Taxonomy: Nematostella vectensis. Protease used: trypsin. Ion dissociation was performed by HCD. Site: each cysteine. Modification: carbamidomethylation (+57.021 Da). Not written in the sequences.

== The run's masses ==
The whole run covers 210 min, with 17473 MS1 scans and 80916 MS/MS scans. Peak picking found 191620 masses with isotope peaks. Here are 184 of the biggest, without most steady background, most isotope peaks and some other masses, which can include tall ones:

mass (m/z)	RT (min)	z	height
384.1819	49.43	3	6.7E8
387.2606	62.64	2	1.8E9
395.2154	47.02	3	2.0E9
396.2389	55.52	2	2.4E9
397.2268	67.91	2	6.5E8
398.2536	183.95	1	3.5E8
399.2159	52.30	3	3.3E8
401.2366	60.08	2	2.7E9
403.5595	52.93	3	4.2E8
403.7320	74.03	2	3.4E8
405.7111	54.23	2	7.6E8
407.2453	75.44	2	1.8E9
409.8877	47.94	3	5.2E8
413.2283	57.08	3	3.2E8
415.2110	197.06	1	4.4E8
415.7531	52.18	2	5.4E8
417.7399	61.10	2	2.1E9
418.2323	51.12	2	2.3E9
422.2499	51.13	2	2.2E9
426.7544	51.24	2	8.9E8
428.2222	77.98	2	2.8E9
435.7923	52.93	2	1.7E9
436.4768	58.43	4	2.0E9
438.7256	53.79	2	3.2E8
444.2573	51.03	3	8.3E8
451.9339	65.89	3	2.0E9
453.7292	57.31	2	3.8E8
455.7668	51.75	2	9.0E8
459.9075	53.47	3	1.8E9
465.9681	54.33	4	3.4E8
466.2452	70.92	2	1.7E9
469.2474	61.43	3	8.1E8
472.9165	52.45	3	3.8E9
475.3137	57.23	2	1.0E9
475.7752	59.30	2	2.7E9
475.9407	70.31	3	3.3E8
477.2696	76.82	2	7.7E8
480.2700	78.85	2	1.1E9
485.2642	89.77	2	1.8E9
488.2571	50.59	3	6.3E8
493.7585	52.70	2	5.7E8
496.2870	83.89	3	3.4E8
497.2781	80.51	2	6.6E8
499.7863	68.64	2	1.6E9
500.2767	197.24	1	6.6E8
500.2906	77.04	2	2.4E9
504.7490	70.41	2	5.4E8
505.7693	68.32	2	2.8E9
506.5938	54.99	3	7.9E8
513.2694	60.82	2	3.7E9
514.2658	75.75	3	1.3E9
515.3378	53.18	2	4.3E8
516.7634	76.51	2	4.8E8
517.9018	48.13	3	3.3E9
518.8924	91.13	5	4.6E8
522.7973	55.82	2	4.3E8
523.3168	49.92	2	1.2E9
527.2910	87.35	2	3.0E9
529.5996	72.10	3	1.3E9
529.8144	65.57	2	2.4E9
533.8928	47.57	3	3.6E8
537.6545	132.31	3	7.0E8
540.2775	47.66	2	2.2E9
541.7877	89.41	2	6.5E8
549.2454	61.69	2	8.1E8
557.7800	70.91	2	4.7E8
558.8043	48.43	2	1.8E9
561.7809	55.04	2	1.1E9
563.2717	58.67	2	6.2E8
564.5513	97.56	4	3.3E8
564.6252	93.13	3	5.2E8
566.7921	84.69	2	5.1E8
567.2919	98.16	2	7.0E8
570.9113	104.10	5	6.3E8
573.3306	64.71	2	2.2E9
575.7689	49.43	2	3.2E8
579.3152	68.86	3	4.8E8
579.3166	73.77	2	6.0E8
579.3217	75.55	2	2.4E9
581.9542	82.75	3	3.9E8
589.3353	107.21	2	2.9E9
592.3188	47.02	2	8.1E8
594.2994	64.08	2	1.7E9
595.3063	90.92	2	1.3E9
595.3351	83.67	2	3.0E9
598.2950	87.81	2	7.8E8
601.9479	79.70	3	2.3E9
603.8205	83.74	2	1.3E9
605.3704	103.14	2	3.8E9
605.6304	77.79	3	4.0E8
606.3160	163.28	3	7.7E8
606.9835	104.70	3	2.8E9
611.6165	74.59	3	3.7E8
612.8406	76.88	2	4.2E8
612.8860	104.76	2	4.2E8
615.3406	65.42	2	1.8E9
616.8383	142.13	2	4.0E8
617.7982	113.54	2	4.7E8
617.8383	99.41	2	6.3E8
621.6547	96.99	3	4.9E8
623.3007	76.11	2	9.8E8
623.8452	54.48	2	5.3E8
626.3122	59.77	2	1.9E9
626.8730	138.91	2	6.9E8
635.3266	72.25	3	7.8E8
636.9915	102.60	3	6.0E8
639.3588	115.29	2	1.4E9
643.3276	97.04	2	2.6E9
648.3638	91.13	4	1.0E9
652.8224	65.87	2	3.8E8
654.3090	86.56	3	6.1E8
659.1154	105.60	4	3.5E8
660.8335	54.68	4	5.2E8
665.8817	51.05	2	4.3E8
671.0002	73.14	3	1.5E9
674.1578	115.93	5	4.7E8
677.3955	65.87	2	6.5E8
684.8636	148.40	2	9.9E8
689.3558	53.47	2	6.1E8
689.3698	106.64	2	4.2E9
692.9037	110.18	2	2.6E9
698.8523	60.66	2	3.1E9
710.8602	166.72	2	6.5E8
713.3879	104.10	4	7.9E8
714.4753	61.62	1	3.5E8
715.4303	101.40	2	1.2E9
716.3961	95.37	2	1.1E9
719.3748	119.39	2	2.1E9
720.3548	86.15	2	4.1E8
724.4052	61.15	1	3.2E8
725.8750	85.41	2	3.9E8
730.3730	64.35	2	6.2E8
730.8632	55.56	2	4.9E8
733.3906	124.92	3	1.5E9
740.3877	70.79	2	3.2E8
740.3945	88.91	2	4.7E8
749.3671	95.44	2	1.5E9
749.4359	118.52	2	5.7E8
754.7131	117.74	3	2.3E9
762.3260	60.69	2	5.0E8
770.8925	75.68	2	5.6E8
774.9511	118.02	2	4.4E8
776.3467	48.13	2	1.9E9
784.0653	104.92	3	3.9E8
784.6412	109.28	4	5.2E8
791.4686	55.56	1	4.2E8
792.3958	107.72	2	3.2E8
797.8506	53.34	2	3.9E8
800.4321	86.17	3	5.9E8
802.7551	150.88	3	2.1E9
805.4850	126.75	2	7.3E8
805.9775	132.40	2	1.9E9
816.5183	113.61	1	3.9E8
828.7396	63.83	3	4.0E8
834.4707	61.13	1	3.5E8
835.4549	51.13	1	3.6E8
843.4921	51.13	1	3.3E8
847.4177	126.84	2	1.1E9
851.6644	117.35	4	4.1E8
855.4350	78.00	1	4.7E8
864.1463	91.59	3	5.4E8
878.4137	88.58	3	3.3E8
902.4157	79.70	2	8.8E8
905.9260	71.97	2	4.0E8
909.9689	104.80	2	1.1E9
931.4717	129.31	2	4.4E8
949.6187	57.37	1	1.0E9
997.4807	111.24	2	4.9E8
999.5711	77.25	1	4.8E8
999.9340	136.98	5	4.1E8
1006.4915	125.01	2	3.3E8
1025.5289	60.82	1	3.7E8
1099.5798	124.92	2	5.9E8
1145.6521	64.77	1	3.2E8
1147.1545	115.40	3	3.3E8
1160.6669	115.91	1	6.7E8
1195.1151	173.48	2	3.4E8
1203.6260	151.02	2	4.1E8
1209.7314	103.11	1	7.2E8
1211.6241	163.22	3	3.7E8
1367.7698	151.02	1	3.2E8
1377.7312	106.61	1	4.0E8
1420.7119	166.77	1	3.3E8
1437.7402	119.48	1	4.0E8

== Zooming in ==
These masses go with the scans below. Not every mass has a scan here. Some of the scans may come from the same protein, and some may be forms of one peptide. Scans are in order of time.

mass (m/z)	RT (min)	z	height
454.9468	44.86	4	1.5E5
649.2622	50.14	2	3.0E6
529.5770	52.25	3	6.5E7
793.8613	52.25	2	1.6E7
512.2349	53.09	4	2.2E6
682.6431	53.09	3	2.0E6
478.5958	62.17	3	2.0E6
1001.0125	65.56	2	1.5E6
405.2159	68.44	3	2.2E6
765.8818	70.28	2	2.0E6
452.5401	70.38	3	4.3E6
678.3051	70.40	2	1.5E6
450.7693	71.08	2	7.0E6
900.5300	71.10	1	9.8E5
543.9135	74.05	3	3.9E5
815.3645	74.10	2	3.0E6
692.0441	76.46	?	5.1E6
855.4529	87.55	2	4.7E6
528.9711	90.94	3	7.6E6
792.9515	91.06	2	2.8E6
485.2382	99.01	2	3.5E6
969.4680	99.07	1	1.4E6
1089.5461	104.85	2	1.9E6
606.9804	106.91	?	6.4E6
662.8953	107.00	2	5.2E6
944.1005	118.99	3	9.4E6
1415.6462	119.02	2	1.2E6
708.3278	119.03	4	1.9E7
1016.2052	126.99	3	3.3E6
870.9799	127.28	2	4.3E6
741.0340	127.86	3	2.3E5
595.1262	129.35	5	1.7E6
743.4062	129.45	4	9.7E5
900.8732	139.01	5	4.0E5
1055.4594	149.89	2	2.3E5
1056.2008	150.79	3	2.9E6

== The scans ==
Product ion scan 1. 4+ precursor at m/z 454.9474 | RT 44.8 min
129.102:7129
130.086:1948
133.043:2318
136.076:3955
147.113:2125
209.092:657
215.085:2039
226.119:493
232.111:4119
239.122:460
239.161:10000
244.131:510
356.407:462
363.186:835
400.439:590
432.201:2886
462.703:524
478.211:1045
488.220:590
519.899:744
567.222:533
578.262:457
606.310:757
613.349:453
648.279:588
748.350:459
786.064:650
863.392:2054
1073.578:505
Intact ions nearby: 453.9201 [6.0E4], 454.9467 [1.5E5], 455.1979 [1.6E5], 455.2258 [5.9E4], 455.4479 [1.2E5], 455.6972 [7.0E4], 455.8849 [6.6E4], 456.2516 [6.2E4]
Putative peptide: CVDKCYQPCKDSEK [high]
Protein: Uncharacterized protein (NEMVEDRAFT_v1g243529, A7S8B2)
Annotated peaks: 147.113 is y1, 363.186 is y3, 478.211 is y4, 606.310 is y5, 863.392 is y7, 432.201 is y7²⁺, 519.899 is y12³⁺, 129.102 is y1-H2O, 130.086 is y1-NH3, 133.043 is a1, 232.111 is a2, 226.119 is internal QP, 244.131 is internal DK, 567.222 is internal DKCY, 136.076 is imm. Y

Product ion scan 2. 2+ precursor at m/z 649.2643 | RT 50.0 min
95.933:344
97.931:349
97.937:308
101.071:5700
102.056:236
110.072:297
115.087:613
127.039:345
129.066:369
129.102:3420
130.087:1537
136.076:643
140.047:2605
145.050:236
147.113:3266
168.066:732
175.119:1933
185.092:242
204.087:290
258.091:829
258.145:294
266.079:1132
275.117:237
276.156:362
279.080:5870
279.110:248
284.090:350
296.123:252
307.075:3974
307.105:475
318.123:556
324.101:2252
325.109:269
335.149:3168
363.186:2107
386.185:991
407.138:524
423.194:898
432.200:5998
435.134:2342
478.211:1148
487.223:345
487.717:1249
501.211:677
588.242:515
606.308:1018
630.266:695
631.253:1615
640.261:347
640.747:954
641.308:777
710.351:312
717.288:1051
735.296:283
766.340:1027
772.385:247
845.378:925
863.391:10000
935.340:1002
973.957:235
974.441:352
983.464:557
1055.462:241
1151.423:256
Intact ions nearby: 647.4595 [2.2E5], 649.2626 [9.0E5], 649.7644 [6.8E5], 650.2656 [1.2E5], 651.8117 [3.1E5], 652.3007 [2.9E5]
Against scan 1, the neutral mass is about 519.25 Da lighter. Shared peaks include that scan's y1, y3, y4, y5, y7 and y7²⁺.
Putative peptide: CYQ(-nh3)PCKDSEK [moderate]
Protein: Uncharacterized protein (NEMVEDRAFT_v1g243529, A7S8B2), if the peptide is right
Annotated peaks: 147.113 is y1, 276.156 is y2, 363.186 is y3, 478.211 is y4, 606.308 is y5, 766.340 is y6, 863.391 is y7, 432.200 is y7²⁺, 487.717 is y8²⁺, 324.101 is b2, 435.134 is b3, 935.340 is b7, 1151.423 is b9, 129.102 is y1-H2O, 130.087 is y1-NH3, 258.145 is y2-H2O, 845.378 is y7-H2O, 423.194 is y7-H2O²⁺, 407.138 is a3, 640.261 is parent-H2O²⁺, 640.747 is parent-NH3²⁺, 258.091 is internal PC, 386.185 is internal PCK, 501.211 is internal PCKD, 588.242 is internal PCKDS, 717.288 is internal PCKDSE, 102.056 is imm. E, 136.076 is imm. Y

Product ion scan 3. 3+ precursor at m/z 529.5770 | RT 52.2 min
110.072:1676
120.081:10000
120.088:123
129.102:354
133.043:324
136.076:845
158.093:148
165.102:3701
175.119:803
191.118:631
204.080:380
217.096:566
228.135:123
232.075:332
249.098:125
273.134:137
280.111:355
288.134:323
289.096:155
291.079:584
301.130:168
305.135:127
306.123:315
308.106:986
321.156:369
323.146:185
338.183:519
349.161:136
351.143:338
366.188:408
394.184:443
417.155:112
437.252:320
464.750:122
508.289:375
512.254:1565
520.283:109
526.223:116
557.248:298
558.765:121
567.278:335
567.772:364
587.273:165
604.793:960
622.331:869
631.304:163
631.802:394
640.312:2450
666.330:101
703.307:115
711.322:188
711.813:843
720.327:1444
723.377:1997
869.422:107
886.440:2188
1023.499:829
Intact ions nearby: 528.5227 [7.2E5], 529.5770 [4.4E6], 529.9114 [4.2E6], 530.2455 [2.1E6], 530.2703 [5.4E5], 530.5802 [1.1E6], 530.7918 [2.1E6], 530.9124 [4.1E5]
Putative peptide: FCAGQHYTNAVYR [very high]
Protein: Uncharacterized protein (NEMVEDRAFT_v1g243529, A7S8B2)
Annotated peaks: 175.119 is y1, 338.183 is y2, 437.252 is y3, 508.289 is y4, 622.331 is y5, 723.377 is y6, 886.440 is y7, 1023.499 is y8, 512.254 is y8²⁺, 604.793 is y10²⁺, 640.312 is y11²⁺, 720.327 is y12²⁺, 308.106 is b2, 351.143 is b6²⁺, 158.093 is y1-NH3, 321.156 is y2-NH3, 869.422 is y7-NH3, 567.278 is y9-H2O²⁺, 567.772 is y9-NH3²⁺, 631.304 is y11-H2O²⁺, 631.802 is y11-NH3²⁺, 711.322 is y12-H2O²⁺, 711.813 is y12-NH3²⁺, 280.111 is a2, 204.080 is internal CA-CO, 232.075 is internal CA, 273.134 is internal HY-CO, 289.096 is internal CAG, 301.130 is internal HY, 323.146 is internal GQH, 394.184 is internal AGQH, 417.155 is internal CAGQ, 110.072 is imm. H, 120.081 is imm. F, 133.043 is imm. C(cam), 136.076 is imm. Y

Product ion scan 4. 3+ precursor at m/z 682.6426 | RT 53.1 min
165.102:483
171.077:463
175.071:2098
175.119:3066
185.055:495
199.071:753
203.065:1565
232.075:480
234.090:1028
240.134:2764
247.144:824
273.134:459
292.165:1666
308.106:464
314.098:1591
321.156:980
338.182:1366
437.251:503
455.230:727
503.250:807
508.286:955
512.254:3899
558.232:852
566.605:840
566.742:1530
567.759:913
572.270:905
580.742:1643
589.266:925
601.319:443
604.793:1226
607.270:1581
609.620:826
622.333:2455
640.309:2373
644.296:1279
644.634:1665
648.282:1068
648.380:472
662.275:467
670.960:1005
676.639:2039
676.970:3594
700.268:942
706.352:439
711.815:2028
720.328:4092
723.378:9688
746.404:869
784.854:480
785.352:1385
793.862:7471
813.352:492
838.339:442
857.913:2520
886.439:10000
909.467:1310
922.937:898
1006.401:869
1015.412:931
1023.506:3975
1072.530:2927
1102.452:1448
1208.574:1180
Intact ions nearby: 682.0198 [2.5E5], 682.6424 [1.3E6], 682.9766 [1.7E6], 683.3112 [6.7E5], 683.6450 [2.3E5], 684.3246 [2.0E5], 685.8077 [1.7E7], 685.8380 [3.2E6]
Compared with scan 3, this peptide measures about 459.20 Da heavier. Shared peaks include that scan's y5, y6, y7, y8, y8²⁺, y10²⁺, y11²⁺ and y12²⁺. Shifted by that mass, divided by the ion's charge: scan 3's b6²⁺ to 580.742 (b10²⁺ here).
Putative peptide: DSEKFCAGQHYTNAVYR [very high]
Protein: Uncharacterized protein (NEMVEDRAFT_v1g243529, A7S8B2)
Annotated peaks: 175.119 is y1, 338.182 is y2, 437.251 is y3, 508.286 is y4, 622.333 is y5, 723.378 is y6, 886.439 is y7, 1023.506 is y8, 512.254 is y8²⁺, 1208.574 is y10, 604.793 is y10²⁺, 640.309 is y11²⁺, 720.328 is y12²⁺, 793.862 is y13²⁺, 857.913 is y14²⁺, 644.296 is y16³⁺, 203.065 is b2, 607.270 is b5, 838.339 is b7, 580.742 is b10²⁺, 662.275 is b11²⁺, 321.156 is y2-NH3, 706.352 is y6-NH3, 503.250 is y8-H2O²⁺, 711.815 is y12-NH3²⁺, 784.854 is y13-H2O²⁺, 785.352 is y13-NH3²⁺, 185.055 is b2-H2O, 314.098 is b3-H2O, 589.266 is b5-H2O, 1006.401 is b9-NH3, 175.071 is a2, 676.639 is parent-H2O³⁺, 676.970 is parent-NH3³⁺, 232.075 is internal CA, 308.106 is internal FC, 644.634 is y16³⁺ iso1

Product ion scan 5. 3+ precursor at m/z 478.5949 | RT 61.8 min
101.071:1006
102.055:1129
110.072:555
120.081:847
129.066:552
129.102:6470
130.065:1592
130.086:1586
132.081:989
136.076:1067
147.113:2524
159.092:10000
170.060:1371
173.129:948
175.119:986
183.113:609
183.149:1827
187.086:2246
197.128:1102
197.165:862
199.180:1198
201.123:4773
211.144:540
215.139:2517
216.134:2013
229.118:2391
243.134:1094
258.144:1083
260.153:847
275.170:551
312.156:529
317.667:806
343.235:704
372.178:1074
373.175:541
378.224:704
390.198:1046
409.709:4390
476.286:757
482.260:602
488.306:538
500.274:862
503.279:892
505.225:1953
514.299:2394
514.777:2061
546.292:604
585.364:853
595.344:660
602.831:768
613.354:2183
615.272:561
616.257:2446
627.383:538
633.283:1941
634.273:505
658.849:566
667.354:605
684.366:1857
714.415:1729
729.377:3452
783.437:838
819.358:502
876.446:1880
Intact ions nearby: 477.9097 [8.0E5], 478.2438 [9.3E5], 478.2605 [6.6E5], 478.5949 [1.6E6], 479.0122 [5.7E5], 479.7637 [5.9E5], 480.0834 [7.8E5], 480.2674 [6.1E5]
Putative peptide: VELSKFPEEVQK picked at isotope +1 [very high]
Protein: Ferrochelatase (NEMVEDRAFT_v1g186132, A7S629)
Annotated peaks: 147.113 is y1, 275.170 is y2, 503.279 is y4, 729.377 is y6, 876.446 is y7, 546.292 is y9²⁺, 602.831 is y10²⁺, 667.354 is y11²⁺, 229.118 is b2, 129.102 is y1-H2O, 130.086 is y1-NH3, 258.144 is y2-NH3, 783.437 is b7-H2O, 201.123 is a2, 476.286 is internal LSKF, 101.071 is imm. Q, 102.055 is imm. E, 120.081 is imm. F

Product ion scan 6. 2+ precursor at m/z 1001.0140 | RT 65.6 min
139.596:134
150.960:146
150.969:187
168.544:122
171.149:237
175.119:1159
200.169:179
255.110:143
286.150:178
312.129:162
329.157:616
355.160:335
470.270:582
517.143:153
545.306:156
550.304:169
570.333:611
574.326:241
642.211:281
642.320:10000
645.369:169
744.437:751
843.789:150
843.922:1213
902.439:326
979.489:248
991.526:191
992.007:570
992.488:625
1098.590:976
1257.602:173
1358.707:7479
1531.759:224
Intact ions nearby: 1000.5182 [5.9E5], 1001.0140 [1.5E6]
Putative peptide: VVDRGDPYPQEVAATVQR picked at isotope +1 [high]
Protein: Ferrochelatase (NEMVEDRAFT_v1g186132, A7S629)
Annotated peaks: 175.119 is y1, 574.326 is y5, 645.369 is y6, 744.437 is y7, 1098.590 is y10, 1358.707 is y12, 470.270 is b4, 642.320 is b6, 902.439 is b8, 286.150 is y2-NH3, 171.149 is a2, 992.007 is parent-NH3²⁺, 329.157 is internal DRG, 355.160 is internal PQE

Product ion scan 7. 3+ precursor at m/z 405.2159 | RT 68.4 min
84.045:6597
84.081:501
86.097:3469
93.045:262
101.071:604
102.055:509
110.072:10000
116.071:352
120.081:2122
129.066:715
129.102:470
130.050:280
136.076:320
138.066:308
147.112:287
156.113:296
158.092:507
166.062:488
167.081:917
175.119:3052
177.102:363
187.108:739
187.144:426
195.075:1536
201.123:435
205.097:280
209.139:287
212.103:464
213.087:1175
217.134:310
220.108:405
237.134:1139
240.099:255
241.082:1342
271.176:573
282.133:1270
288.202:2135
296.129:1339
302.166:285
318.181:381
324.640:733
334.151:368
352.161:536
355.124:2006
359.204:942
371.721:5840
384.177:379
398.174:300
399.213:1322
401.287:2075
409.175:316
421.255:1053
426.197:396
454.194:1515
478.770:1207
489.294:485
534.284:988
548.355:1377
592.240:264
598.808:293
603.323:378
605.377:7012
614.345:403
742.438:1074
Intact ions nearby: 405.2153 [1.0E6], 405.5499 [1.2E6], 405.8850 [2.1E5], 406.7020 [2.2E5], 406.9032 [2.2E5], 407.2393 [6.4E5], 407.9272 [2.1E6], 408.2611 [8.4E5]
Putative peptide: QEDVHGFLLR [very high]
Protein: Ferrochelatase (NEMVEDRAFT_v1g186132, A7S629)
Annotated peaks: 175.119 is y1, 288.202 is y2, 401.287 is y3, 548.355 is y4, 605.377 is y5, 742.438 is y6, 371.721 is y6²⁺, 421.255 is y7²⁺, 478.770 is y8²⁺, 158.092 is y1-NH3, 271.176 is y2-NH3, 534.284 is y9-H2O²⁺, 240.099 is b2-H2O, 241.082 is b2-NH3, 355.124 is b3-H2O, 454.194 is b4-H2O, 592.240 is b5-NH3, 296.129 is b5-H2O²⁺, 324.640 is b6-H2O²⁺, 398.174 is b7-H2O²⁺, 101.071 is a1, 399.213 is parent-H2O³⁺, 177.102 is internal GF-CO, 205.097 is internal GF, 209.139 is internal VH-CO, 237.134 is internal VH, 318.181 is internal GFL, 352.161 is internal DVH, 84.045 is imm. E-H2O, 86.097 is imm. L/I, 102.055 is imm. E, 110.072 is imm. H, 120.081 is imm. F

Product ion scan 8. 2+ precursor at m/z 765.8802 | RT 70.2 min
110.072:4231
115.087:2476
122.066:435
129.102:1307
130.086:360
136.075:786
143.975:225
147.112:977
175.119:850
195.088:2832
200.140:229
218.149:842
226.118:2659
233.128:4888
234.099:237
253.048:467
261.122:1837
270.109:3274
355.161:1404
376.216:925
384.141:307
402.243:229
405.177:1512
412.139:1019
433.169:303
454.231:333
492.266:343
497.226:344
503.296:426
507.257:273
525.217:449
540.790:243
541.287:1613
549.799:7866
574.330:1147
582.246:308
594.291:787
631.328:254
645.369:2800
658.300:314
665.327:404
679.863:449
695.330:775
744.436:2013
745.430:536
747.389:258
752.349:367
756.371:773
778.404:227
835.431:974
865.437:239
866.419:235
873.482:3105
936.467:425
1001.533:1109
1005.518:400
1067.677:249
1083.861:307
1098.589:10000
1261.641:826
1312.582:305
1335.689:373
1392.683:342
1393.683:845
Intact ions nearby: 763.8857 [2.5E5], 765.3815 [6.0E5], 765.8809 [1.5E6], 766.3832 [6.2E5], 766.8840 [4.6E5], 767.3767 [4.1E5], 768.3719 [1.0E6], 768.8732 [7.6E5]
Putative peptide: GDPYPQEVAATVQR [very high]
Protein: Ferrochelatase (NEMVEDRAFT_v1g186132, A7S629)
Annotated peaks: 175.119 is y1, 402.243 is y3, 503.296 is y4, 574.330 is y5, 645.369 is y6, 744.436 is y7, 873.482 is y8, 1001.533 is y9, 1098.589 is y10, 549.799 is y10²⁺, 1261.641 is y11, 631.328 is y11²⁺, 679.863 is y12²⁺, 270.109 is b3, 433.169 is b4, 492.266 is y9-H2O²⁺, 540.790 is y10-H2O²⁺, 541.287 is y10-NH3²⁺, 405.177 is a4, 226.118 is internal PQ, 233.128 is internal PY-CO, 261.122 is internal PY, 355.161 is internal PQE, 454.231 is internal PQEV, 136.075 is imm. Y
Probably co-isolated: HGGCLGLGLASMGTAK (2+), giving 147.112 is y1, 195.088 is b2, 218.149 is y2, 376.216 is y4, 412.139 is b4, 507.257 is y5, 582.246 is b6, 594.291 is y6, 665.327 is y7, 695.330 is b7, 752.349 is b8, 835.431 is y9, 865.437 is b9, 936.467 is b10

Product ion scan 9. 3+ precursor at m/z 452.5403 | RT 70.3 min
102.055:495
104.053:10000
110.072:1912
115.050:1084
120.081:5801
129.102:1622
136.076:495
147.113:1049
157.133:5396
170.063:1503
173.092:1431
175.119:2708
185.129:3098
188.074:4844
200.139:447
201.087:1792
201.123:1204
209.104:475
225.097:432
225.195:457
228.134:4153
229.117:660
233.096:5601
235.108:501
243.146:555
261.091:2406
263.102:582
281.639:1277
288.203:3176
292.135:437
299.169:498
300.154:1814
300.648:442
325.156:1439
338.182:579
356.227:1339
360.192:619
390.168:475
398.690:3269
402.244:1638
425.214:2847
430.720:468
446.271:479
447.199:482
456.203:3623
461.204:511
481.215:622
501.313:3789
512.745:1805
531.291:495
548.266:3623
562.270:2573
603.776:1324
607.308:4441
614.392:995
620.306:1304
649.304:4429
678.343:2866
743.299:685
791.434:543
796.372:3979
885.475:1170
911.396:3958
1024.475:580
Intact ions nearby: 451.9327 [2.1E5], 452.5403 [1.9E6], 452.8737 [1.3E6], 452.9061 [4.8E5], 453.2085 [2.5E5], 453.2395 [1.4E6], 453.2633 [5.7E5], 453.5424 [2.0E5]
Putative peptide: MEALDFSHSYR [very high]
Protein: Ferrochelatase (NEMVEDRAFT_v1g186132, A7S629)
Annotated peaks: 175.119 is y1, 338.182 is y2, 425.214 is y3, 562.270 is y4, 281.639 is y4²⁺, 649.304 is y5, 325.156 is y5²⁺, 796.372 is y6, 398.690 is y6²⁺, 911.396 is y7, 456.203 is y7²⁺, 1024.475 is y8, 512.745 is y8²⁺, 548.266 is y9²⁺, 261.091 is b2, 447.199 is y7-H2O²⁺, 603.776 is y10-H2O²⁺, 233.096 is a2, 157.133 is internal AL-CO, 173.092 is internal EA-CO, 185.129 is internal AL, 201.087 is internal EA, 201.123 is internal LD-CO, 225.097 is internal SH, 229.117 is internal LD, 235.108 is internal FS, 263.102 is internal DF, 300.154 is internal ALD, 102.055 is imm. E, 104.053 is imm. M, 110.072 is imm. H, 120.081 is imm. F, 136.076 is imm. Y

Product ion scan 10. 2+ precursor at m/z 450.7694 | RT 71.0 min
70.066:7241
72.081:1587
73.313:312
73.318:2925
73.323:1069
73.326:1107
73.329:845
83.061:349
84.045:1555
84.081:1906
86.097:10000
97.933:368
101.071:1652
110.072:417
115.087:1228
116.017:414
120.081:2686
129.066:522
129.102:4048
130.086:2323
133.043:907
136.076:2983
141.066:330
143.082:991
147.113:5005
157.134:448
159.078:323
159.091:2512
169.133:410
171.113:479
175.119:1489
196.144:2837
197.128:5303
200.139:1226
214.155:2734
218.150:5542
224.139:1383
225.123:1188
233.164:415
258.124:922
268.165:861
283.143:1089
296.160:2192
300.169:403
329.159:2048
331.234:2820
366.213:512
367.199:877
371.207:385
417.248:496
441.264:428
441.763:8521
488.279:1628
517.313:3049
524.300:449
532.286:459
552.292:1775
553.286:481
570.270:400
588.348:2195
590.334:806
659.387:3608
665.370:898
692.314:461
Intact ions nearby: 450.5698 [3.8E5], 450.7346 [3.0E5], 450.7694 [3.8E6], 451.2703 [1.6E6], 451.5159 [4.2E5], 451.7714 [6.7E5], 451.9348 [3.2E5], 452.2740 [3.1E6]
Putative peptide: QLAAWIAK [very high]
Protein: Ferrochelatase (NEMVEDRAFT_v1g186132, A7S629)
Annotated peaks: 147.113 is y1, 218.150 is y2, 331.234 is y3, 517.313 is y4, 588.348 is y5, 659.387 is y6, 129.102 is y1-H2O, 130.086 is y1-NH3, 200.139 is y2-H2O, 224.139 is b2-H2O, 225.123 is b2-NH3, 296.160 is b3-NH3, 366.213 is b4-H2O, 367.199 is b4-NH3, 552.292 is b5-H2O, 665.370 is b6-H2O, 101.071 is a1, 214.155 is a2, 441.763 is parent-H2O²⁺, 115.087 is internal AA-CO, 143.082 is internal AA, 258.124 is internal AW, 300.169 is internal WI, 329.159 is internal AAW, 371.207 is internal AWI, 84.045 is imm. Q-NH3, 84.081 is imm. K-NH3, 86.097 is imm. L/I, 159.091 is imm. W

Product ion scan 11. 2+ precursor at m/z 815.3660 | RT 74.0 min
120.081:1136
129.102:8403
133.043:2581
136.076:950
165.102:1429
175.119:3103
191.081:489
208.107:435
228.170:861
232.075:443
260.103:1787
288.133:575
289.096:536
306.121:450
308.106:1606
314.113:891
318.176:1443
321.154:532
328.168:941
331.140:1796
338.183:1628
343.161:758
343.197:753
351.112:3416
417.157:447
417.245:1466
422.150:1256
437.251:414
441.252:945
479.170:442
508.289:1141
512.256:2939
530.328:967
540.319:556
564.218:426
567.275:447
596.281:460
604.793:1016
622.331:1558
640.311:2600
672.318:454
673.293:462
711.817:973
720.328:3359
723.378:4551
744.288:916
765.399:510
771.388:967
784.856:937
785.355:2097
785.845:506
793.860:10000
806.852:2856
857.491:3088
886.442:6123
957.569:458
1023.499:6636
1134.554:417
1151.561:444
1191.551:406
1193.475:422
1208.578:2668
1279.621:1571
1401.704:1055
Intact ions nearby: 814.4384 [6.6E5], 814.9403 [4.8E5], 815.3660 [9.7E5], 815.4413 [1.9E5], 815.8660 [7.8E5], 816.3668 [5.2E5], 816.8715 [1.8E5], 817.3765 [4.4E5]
Relative to scan 3, this peptide measures about 43.01 Da heavier. The peaks in common include scan 3's y5, y6, y7, y8, y8²⁺, y10²⁺, y11²⁺ and y12²⁺. Moved by the same mass: scan 3's b2 to 351.112.
Putative peptide: (carb)-FCAGQHYTNAVYR [high]
Protein: Uncharacterized protein (NEMVEDRAFT_v1g243529, A7S8B2)
Annotated peaks: 175.119 is y1, 338.183 is y2, 437.251 is y3, 508.289 is y4, 622.331 is y5, 723.378 is y6, 886.442 is y7, 1023.499 is y8, 512.256 is y8²⁺, 1151.561 is y9, 1208.578 is y10, 604.793 is y10²⁺, 1279.621 is y11, 640.311 is y11²⁺, 720.328 is y12²⁺, 191.081 is b1, 351.112 is b2, 422.150 is b3, 479.170 is b4, 744.288 is b6, 1193.475 is b10, 321.154 is y2-NH3, 567.275 is y9-H2O²⁺, 1191.551 is y10-NH3, 596.281 is y10-NH3²⁺, 711.817 is y12-NH3²⁺, 806.852 is parent-NH3²⁺, 232.075 is internal CA, 289.096 is internal CAG, 417.157 is internal CAGQ, 120.081 is imm. F, 133.043 is imm. C(cam), 136.076 is imm. Y

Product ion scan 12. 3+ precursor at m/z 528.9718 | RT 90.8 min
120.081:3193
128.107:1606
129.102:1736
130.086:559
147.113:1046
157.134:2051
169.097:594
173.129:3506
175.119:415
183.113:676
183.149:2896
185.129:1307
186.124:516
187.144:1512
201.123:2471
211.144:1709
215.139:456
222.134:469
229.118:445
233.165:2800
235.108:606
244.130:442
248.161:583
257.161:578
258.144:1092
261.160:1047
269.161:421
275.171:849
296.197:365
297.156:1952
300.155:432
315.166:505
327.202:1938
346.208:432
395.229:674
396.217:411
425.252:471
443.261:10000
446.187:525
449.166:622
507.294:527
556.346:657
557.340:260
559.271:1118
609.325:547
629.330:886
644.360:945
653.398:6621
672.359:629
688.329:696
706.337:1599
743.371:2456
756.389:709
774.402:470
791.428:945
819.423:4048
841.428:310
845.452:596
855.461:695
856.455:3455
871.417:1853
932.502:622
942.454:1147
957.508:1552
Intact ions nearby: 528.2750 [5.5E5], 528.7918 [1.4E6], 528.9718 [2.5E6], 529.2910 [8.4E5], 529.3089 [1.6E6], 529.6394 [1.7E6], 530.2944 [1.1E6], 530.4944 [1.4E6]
Putative peptide: LFSDKDLIPLPAQK [very high]
Protein: Ferrochelatase (NEMVEDRAFT_v1g186132, A7S629)
Annotated peaks: 147.113 is y1, 275.171 is y2, 346.208 is y3, 443.261 is y4, 222.134 is y4²⁺, 556.346 is y5, 653.398 is y6, 327.202 is y6²⁺, 261.160 is b2, 706.337 is b6, 819.423 is b7, 932.502 is b8, 129.102 is y1-H2O, 130.086 is y1-NH3, 257.161 is y2-H2O, 258.144 is y2-NH3, 425.252 is y4-H2O, 688.329 is b6-H2O, 233.165 is a2, 791.428 is a7, 169.097 is internal PA, 183.149 is internal IP-CO, 201.123 is internal DL-CO, 211.144 is internal IP, 229.118 is internal DL, 235.108 is internal FS, 244.130 is internal DK, 297.156 is internal PAQ, 446.187 is internal SDKD, 507.294 is internal PLPAQ, 120.081 is imm. F

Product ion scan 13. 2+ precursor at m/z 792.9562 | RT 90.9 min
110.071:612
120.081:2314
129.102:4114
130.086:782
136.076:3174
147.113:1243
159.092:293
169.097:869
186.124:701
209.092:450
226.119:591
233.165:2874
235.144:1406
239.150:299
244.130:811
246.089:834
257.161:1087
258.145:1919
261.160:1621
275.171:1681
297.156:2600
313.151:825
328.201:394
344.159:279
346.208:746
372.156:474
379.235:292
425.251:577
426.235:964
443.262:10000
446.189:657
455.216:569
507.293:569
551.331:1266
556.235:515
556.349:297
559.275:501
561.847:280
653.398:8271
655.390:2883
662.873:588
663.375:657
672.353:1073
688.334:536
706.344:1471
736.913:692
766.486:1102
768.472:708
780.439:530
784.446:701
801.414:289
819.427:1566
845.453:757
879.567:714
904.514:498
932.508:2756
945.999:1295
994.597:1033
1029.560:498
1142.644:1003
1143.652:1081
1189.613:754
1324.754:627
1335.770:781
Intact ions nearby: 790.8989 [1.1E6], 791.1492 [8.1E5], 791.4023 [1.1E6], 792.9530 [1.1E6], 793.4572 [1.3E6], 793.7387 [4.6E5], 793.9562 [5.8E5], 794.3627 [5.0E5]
The same neutral mass as scan 12, in a different charge state and at about the same time. The peaks in common include that scan's b7, b8, y1, y2, y3, y4, y5 and y6.
Putative peptide: LFSDKDLIPLPAQK [very high]
Protein: Ferrochelatase (NEMVEDRAFT_v1g186132, A7S629)
Annotated peaks: 147.113 is y1, 275.171 is y2, 346.208 is y3, 443.262 is y4, 556.349 is y5, 653.398 is y6, 766.486 is y7, 879.567 is y8, 994.597 is y9, 561.847 is y10²⁺, 1324.754 is y12, 662.873 is y12²⁺, 261.160 is b2, 706.344 is b6, 819.427 is b7, 932.508 is b8, 1029.560 is b9, 1142.644 is b10, 129.102 is y1-H2O, 130.086 is y1-NH3, 257.161 is y2-H2O, 258.145 is y2-NH3, 328.201 is y3-H2O, 425.251 is y4-H2O, 426.235 is y4-NH3, 688.334 is b6-H2O, 801.414 is b7-H2O, 233.165 is a2, 904.514 is a8, 784.446 is parent-NH3²⁺, 169.097 is internal PA, 244.130 is internal DK, 297.156 is internal PAQ, 379.235 is internal PLPA, 446.189 is internal SDKD, 507.293 is internal PLPAQ, 120.081 is imm. F, 663.375 is y12²⁺ iso1, 1143.652 is b10 iso1

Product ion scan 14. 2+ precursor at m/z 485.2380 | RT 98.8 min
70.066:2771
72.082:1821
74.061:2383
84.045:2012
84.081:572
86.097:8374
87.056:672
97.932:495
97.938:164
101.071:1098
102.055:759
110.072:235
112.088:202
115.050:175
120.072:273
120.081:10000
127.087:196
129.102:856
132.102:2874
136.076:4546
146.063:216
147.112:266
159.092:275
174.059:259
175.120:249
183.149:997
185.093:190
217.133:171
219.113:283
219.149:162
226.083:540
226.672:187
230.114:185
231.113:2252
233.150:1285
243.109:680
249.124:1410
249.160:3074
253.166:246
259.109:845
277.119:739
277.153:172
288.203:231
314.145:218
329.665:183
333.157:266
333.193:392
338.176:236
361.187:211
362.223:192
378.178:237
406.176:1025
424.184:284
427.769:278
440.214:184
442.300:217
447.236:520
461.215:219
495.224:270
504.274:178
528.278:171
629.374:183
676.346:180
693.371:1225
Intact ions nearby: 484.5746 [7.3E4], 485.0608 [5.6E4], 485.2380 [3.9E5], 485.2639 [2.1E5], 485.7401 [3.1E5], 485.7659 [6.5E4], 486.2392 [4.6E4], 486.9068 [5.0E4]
Putative peptide: EFFANQTL [high]
Protein: Ferrochelatase (NEMVEDRAFT_v1g186132, A7S629)
Annotated peaks: 132.102 is y1, 233.150 is y2, 277.119 is b2, 424.184 is b3, 495.224 is b4, 528.278 is y5-H2O, 259.109 is b2-H2O, 406.176 is b3-H2O, 102.055 is a1, 249.124 is a2, 219.113 is internal FA, 230.114 is internal QT, 243.109 is internal NQ, 314.145 is internal ANQ, 333.157 is internal FAN, 461.215 is internal FANQ, 74.061 is imm. T, 84.045 is imm. E-H2O, 86.097 is imm. L/I, 87.056 is imm. N, 101.071 is imm. Q, 120.081 is imm. F

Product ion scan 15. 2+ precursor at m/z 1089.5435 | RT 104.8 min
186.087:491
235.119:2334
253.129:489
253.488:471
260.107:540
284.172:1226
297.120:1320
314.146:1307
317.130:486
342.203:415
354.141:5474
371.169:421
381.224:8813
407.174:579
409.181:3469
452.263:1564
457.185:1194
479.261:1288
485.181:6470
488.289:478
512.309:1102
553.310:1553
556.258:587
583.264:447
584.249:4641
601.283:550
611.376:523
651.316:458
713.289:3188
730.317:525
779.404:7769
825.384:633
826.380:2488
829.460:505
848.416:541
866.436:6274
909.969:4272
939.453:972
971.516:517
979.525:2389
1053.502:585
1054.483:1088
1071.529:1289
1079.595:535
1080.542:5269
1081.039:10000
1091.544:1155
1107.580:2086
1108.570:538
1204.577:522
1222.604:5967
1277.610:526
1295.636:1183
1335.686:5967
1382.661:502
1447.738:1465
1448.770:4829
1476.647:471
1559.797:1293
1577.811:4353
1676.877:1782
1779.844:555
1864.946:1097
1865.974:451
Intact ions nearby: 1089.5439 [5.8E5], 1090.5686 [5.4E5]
Putative peptide: QGQGMVELLDQLSPETAPHK [very high]
Protein: Ferrochelatase (NEMVEDRAFT_v1g186132, A7S629)
Annotated peaks: 284.172 is y2, 381.224 is y3, 452.263 is y4, 553.310 is y5, 779.404 is y7, 866.436 is y8, 979.525 is y9, 1107.580 is y10, 1222.604 is y11, 1335.686 is y12, 1448.770 is y13, 1577.811 is y14, 1676.877 is y15, 1864.946 is y17, 186.087 is b2, 314.146 is b3, 371.169 is b4, 601.283 is b6, 730.317 is b7, 848.416 is y8-H2O, 1559.797 is y14-H2O, 297.120 is b3-NH3, 354.141 is b4-NH3, 485.181 is b5-NH3, 583.264 is b6-H2O, 584.249 is b6-NH3, 713.289 is b7-NH3, 825.384 is b8-H2O, 826.380 is b8-NH3, 939.453 is b9-NH3, 1053.502 is b10-H2O, 1054.483 is b10-NH3, 1295.636 is b12-NH3, 1382.661 is b13-NH3, 1779.844 is b17-H2O, 1080.542 is parent-H2O²⁺, 1081.039 is parent-NH3²⁺, 235.119 is internal PH, 317.130 is internal QGM, 342.203 is internal VEL

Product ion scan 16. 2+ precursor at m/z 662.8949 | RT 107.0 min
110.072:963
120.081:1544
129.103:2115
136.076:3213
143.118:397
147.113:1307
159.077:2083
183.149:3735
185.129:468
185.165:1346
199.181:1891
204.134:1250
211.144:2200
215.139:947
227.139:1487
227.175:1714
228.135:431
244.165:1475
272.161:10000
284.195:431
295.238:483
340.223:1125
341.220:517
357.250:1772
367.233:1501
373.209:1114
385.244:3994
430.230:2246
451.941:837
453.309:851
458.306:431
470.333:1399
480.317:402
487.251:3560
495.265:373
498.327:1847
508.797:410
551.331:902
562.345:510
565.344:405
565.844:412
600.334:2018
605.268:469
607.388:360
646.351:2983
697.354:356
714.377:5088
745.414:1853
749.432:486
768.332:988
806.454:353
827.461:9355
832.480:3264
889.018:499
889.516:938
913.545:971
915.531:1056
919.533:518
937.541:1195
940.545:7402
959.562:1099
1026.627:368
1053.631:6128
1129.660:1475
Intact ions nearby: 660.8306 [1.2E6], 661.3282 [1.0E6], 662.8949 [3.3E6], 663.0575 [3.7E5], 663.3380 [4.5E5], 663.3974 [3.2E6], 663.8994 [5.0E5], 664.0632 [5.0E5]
Putative peptide: TGILLLNLGGPEK [very high]
Protein: Ferrochelatase (NEMVEDRAFT_v1g186132, A7S629)
Annotated peaks: 147.113 is y1, 373.209 is y3, 430.230 is y4, 487.251 is y5, 600.334 is y6, 714.377 is y7, 827.461 is y8, 940.545 is y9, 1053.631 is y10, 159.077 is b2, 272.161 is b3, 385.244 is b4, 498.327 is b5, 129.103 is y1-H2O, 697.354 is y7-NH3, 367.233 is b4-H2O, 480.317 is b5-H2O, 244.165 is a3, 357.250 is a4, 470.333 is a5, 199.181 is internal IL-CO, 227.175 is internal IL, 228.135 is internal LN, 284.195 is internal GIL, 341.220 is internal LLN

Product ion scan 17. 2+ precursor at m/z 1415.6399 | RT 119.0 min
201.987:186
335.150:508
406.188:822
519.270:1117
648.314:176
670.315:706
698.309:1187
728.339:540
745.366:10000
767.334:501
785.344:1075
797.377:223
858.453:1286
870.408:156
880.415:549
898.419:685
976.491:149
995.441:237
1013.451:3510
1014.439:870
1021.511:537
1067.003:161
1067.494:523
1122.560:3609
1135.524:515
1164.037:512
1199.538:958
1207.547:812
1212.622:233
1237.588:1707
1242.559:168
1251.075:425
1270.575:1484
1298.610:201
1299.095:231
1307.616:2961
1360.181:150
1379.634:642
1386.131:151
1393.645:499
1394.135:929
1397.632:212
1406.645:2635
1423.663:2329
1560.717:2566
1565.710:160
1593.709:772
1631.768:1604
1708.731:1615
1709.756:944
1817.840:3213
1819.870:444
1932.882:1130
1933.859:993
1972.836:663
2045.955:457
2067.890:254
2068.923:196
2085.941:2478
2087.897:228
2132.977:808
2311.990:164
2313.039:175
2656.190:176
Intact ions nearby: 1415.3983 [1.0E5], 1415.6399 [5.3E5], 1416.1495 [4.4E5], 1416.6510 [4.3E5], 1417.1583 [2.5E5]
Putative peptide: TDISSGHSIDWAHWDTYIPELACR [high]
Protein: Uncharacterized protein (NEMVEDRAFT_v1g243529, A7S8B2)
Annotated peaks: 335.150 is y2, 406.188 is y3, 519.270 is y4, 648.314 is y5, 745.366 is y6, 858.453 is y7, 1021.511 is y8, 1122.560 is y9, 1237.588 is y10, 1423.663 is y11, 1560.717 is y12, 1631.768 is y13, 1817.840 is y14, 1932.882 is y15, 2045.955 is y16, 2132.977 is y17, 1067.003 is y17²⁺, 1135.524 is y18²⁺, 1164.037 is y19²⁺, 1207.547 is y20²⁺, 1251.075 is y21²⁺, 1307.616 is y22²⁺, 698.309 is b7, 785.344 is b8, 898.419 is b9, 1013.451 is b10, 1199.538 is b11, 1270.575 is b12, 1593.709 is b14, 1708.731 is b15, 1972.836 is b17, 2085.941 is b18, 2311.990 is b20, 2656.190 is b23, 728.339 is y6-NH3, 1242.559 is y21-NH3²⁺, 1298.610 is y22-H2O²⁺, 1299.095 is y22-NH3²⁺, 767.334 is b8-H2O, 880.415 is b9-H2O, 995.441 is b10-H2O, 2067.890 is b18-H2O, 670.315 is a7, 1565.710 is a14, 1406.645 is parent-H2O²⁺

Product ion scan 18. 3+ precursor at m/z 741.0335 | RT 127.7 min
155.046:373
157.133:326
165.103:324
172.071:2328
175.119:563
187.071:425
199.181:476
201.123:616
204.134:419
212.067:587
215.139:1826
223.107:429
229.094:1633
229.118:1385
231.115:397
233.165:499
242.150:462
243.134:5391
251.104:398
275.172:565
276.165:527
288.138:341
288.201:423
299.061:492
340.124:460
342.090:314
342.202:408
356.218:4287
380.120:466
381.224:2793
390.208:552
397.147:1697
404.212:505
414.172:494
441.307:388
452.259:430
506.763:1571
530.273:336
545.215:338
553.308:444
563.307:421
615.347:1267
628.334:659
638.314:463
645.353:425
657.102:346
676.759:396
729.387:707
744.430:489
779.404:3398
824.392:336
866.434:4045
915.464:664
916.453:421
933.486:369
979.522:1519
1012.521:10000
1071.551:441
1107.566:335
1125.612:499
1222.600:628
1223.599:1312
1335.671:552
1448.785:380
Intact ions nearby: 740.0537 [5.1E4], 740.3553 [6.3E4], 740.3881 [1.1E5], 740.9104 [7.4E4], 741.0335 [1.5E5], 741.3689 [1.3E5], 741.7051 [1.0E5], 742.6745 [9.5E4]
Relative to scan 15, this peptide measures about 43.01 Da heavier. Shared peaks include that scan's y5, y7, y8, y9, y10, y11, y12 and y13. Shifted by that mass: that scan's b2 to 229.094, b4 to 414.172.
Putative peptide: (carb)-QGQGMVELLDQLSPETAPHK [high]
Protein: Ferrochelatase (NEMVEDRAFT_v1g186132, A7S629)
Annotated peaks: 381.224 is y3, 452.259 is y4, 553.308 is y5, 779.404 is y7, 390.208 is y7²⁺, 866.434 is y8, 979.522 is y9, 1107.566 is y10, 1222.600 is y11, 1335.671 is y12, 1448.785 is y13, 172.071 is b1, 229.094 is b2, 414.172 is b4, 545.215 is b5, 212.067 is b2-NH3, 340.124 is b3-NH3, 397.147 is b4-NH3, 288.138 is internal GMV, 342.202 is internal VEL, 356.218 is internal ELL

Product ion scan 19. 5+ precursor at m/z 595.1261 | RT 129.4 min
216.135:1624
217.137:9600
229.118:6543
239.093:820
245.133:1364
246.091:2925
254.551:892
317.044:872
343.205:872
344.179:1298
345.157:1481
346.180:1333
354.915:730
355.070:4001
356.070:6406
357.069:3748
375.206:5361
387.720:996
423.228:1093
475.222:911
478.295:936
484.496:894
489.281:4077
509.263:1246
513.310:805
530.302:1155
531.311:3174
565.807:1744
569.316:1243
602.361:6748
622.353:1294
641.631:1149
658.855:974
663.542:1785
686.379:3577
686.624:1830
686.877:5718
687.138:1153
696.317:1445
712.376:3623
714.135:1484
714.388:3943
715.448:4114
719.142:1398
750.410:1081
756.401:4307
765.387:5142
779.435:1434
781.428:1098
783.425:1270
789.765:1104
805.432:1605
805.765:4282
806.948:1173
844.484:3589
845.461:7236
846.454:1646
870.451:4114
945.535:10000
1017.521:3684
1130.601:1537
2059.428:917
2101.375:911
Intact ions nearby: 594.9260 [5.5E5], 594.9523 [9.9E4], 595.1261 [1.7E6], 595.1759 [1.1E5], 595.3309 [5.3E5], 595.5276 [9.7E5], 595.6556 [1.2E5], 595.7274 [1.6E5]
Putative peptide: VELSKFPEEVQKDVVILFSAHSLPMK picked at isotope +1 [high]
Protein: Ferrochelatase (NEMVEDRAFT_v1g186132, A7S629)
Annotated peaks: 375.206 is y3, 712.376 is y6, 783.425 is y7, 870.451 is y8, 1017.521 is y9, 509.263 is y9²⁺, 1130.601 is y10, 565.807 is y10²⁺, 622.353 is y11²⁺, 756.401 is y20³⁺, 805.432 is y21³⁺, 229.118 is b2, 765.387 is b13²⁺, 686.379 is b6-H2O, 805.765 is y21³⁺ iso1

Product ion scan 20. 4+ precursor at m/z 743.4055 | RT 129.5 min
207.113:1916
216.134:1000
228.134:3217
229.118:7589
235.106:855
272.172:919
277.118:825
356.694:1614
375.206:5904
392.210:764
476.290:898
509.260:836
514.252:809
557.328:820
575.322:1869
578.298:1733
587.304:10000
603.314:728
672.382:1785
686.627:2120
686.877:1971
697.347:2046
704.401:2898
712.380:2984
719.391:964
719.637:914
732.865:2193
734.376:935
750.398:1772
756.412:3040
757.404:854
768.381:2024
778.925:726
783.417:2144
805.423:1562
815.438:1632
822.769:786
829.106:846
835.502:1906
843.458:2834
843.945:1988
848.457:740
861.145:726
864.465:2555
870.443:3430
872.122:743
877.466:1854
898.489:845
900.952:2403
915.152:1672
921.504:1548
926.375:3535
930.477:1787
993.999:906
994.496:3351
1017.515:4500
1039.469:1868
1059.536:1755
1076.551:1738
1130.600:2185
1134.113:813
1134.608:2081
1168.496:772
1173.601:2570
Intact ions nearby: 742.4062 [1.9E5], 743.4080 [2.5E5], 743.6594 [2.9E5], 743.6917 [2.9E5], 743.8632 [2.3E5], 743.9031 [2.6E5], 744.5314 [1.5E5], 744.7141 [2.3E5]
Putative peptide: VELSKFPEEVQKDVVILFSAHSLPMK [very high]
Protein: Ferrochelatase (NEMVEDRAFT_v1g186132, A7S629)
Annotated peaks: 375.206 is y3, 575.322 is y5, 712.380 is y6, 356.694 is y6²⁺, 783.417 is y7, 392.210 is y7²⁺, 870.443 is y8, 1017.515 is y9, 509.260 is y9²⁺, 1130.600 is y10, 778.925 is y14²⁺, 1134.113 is y20²⁺, 756.412 is y20³⁺, 805.423 is y21³⁺, 229.118 is b2, 557.328 is b5, 704.401 is b6, 1059.536 is b9, 864.465 is b15²⁺, 898.489 is b24³⁺, 1134.608 is y20²⁺ iso1

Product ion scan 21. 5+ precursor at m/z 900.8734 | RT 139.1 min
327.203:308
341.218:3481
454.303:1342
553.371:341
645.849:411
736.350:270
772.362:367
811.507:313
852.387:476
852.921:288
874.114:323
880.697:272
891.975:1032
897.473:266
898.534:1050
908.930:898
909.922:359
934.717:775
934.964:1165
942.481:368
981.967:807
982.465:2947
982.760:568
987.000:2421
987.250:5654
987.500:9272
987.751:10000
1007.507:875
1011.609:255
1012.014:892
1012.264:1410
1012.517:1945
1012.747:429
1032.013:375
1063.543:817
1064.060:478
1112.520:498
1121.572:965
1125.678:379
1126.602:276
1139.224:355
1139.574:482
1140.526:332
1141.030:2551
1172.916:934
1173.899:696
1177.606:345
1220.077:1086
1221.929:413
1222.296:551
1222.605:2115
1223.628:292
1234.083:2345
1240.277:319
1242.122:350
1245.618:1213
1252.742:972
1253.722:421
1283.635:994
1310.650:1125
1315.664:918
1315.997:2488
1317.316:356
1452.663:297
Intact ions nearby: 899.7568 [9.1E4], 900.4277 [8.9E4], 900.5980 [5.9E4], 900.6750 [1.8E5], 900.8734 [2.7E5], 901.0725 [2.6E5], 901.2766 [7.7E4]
Putative peptide: NLLLVPIAFTSDHIETLHELDIEYAQELAHEVGVENIRR picked at isotope +3 [high]
Protein: Ferrochelatase (NEMVEDRAFT_v1g186132, A7S629)
Annotated peaks: 942.481 is y16²⁺, 1063.543 is y18²⁺, 1177.606 is y20²⁺, 1242.122 is y21²⁺, 1310.650 is y22²⁺, 874.114 is y22³⁺, 1139.224 is y29³⁺, 1172.916 is y30³⁺, 1221.929 is y31³⁺, 1245.618 is y32³⁺, 1315.664 is y34³⁺, 341.218 is b3, 454.303 is b4, 553.371 is b5, 1064.060 is b19-NH3²⁺, 1315.997 is y34³⁺ iso1

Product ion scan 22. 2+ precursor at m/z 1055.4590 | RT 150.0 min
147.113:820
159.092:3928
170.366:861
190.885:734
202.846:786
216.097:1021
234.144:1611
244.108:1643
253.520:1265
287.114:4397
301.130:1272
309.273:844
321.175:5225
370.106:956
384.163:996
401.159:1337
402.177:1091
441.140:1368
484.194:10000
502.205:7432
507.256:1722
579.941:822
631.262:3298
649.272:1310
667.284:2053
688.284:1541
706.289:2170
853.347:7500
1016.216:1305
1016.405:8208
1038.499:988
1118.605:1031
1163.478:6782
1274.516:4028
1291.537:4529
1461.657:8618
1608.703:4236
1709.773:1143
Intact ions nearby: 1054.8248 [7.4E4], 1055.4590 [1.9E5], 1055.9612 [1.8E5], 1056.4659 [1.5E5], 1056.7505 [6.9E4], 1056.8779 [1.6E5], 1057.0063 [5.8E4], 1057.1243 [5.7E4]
Putative peptide: (carb)-GWNTFGLQFYGECWSSK [moderate]
Protein: Uncharacterized protein (NEMVEDRAFT_v1g243529, A7S8B2), if the peptide is right
Annotated peaks: 147.113 is y1, 234.144 is y2, 321.175 is y3, 507.256 is y4, 667.284 is y5, 853.347 is y7, 1016.405 is y8, 1163.478 is y9, 1291.537 is y10, 1461.657 is y12, 1608.703 is y13, 1709.773 is y14, 287.114 is b2, 401.159 is b3, 502.205 is b4, 649.272 is b5, 706.289 is b6, 1274.516 is y10-NH3, 484.194 is b4-H2O, 631.262 is b5-H2O, 688.284 is b6-H2O, 216.097 is internal NT, 301.130 is internal WN, 384.163 is internal WNT-H2O, 402.177 is internal WNT, 159.092 is imm. W

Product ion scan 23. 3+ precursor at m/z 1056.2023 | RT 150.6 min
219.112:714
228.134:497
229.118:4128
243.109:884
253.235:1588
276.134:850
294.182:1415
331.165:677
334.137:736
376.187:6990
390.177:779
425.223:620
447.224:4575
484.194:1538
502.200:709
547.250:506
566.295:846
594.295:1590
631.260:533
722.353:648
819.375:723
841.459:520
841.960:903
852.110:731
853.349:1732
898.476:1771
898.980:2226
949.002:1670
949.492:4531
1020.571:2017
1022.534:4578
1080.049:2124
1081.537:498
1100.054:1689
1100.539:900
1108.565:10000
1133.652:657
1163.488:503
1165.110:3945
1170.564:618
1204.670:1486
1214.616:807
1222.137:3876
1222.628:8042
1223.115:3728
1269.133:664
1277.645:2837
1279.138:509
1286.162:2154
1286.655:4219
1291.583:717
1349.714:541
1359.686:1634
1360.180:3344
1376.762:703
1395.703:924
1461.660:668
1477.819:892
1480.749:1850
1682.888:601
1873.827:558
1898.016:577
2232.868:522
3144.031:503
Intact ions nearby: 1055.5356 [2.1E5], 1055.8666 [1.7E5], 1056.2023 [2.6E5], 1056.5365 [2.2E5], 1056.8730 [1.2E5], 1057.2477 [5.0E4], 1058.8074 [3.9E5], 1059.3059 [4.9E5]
Putative peptide: none found

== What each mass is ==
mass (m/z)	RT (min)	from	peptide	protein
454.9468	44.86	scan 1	CVDKCYQPCKDSEK	Uncharacterized protein (A7S8B2)
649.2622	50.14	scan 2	CYQ(-nh3)PCKDSEK (uncertain)	Uncharacterized protein (A7S8B2), if the peptide is right
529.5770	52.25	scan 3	FCAGQHYTNAVYR	Uncharacterized protein (A7S8B2)
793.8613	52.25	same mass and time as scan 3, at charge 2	FCAGQHYTNAVYR	Uncharacterized protein (A7S8B2)
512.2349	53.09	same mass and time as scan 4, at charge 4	DSEKFCAGQHYTNAVYR	Uncharacterized protein (A7S8B2)
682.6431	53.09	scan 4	DSEKFCAGQHYTNAVYR	Uncharacterized protein (A7S8B2)
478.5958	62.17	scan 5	VELSKFPEEVQK picked at isotope +1	Ferrochelatase (A7S629)
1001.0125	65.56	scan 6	VVDRGDPYPQEVAATVQR picked at isotope +1	Ferrochelatase (A7S629)
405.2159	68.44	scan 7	QEDVHGFLLR	Ferrochelatase (A7S629)
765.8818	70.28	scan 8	GDPYPQEVAATVQR	Ferrochelatase (A7S629)
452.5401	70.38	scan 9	MEALDFSHSYR	Ferrochelatase (A7S629)
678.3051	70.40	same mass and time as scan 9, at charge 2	MEALDFSHSYR	Ferrochelatase (A7S629)
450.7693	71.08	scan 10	QLAAWIAK	Ferrochelatase (A7S629)
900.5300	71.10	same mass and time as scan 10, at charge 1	QLAAWIAK	Ferrochelatase (A7S629)
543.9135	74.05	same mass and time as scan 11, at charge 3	(carb)-FCAGQHYTNAVYR	Uncharacterized protein (A7S8B2)
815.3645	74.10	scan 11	(carb)-FCAGQHYTNAVYR	Uncharacterized protein (A7S8B2)
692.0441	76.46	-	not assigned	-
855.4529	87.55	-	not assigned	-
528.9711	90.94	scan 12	LFSDKDLIPLPAQK	Ferrochelatase (A7S629)
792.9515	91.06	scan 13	LFSDKDLIPLPAQK	Ferrochelatase (A7S629)
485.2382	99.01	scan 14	EFFANQTL	Ferrochelatase (A7S629)
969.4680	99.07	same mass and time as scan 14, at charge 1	EFFANQTL	Ferrochelatase (A7S629)
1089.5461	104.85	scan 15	QGQGMVELLDQLSPETAPHK	Ferrochelatase (A7S629)
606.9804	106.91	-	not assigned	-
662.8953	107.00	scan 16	TGILLLNLGGPEK	Ferrochelatase (A7S629)
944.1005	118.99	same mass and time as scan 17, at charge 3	TDISSGHSIDWAHWDTYIPELACR	Uncharacterized protein (A7S8B2)
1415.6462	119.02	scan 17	TDISSGHSIDWAHWDTYIPELACR	Uncharacterized protein (A7S8B2)
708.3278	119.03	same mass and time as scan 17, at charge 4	TDISSGHSIDWAHWDTYIPELACR	Uncharacterized protein (A7S8B2)
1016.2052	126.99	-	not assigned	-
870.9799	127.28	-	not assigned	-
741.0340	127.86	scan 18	(carb)-QGQGMVELLDQLSPETAPHK	Ferrochelatase (A7S629)
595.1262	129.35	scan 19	VELSKFPEEVQKDVVILFSAHSLPMK picked at isotope +1	Ferrochelatase (A7S629)
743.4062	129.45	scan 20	VELSKFPEEVQKDVVILFSAHSLPMK	Ferrochelatase (A7S629)
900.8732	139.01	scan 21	NLLLVPIAFTSDHIETLHELDIEYAQELAHEVGVENIRR picked at isotope +3	Ferrochelatase (A7S629)
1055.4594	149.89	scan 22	(carb)-GWNTFGLQFYGECWSSK (uncertain)	Uncharacterized protein (A7S8B2), if the peptide is right
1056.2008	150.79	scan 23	not assigned	-

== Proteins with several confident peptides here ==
- Scans 1, 3, 4, 11 and 17: 4 peptides of Uncharacterized protein (NEMVEDRAFT_v1g243529, A7S8B2). These scans cover residues 233-256 and 296-322 of its 361 residues. Scans 2 and 22 may belong here too.
- Scans 5, 6, 7, 8, 9, 10, 12, 13, 14, 15, 16, 18, 19, 20 and 21: 12 peptides of Ferrochelatase (NEMVEDRAFT_v1g186132, A7S629). These scans cover residues 53-97, 123-142, 227-270, 272-282, 313-351 and 400-407 of its 407 residues.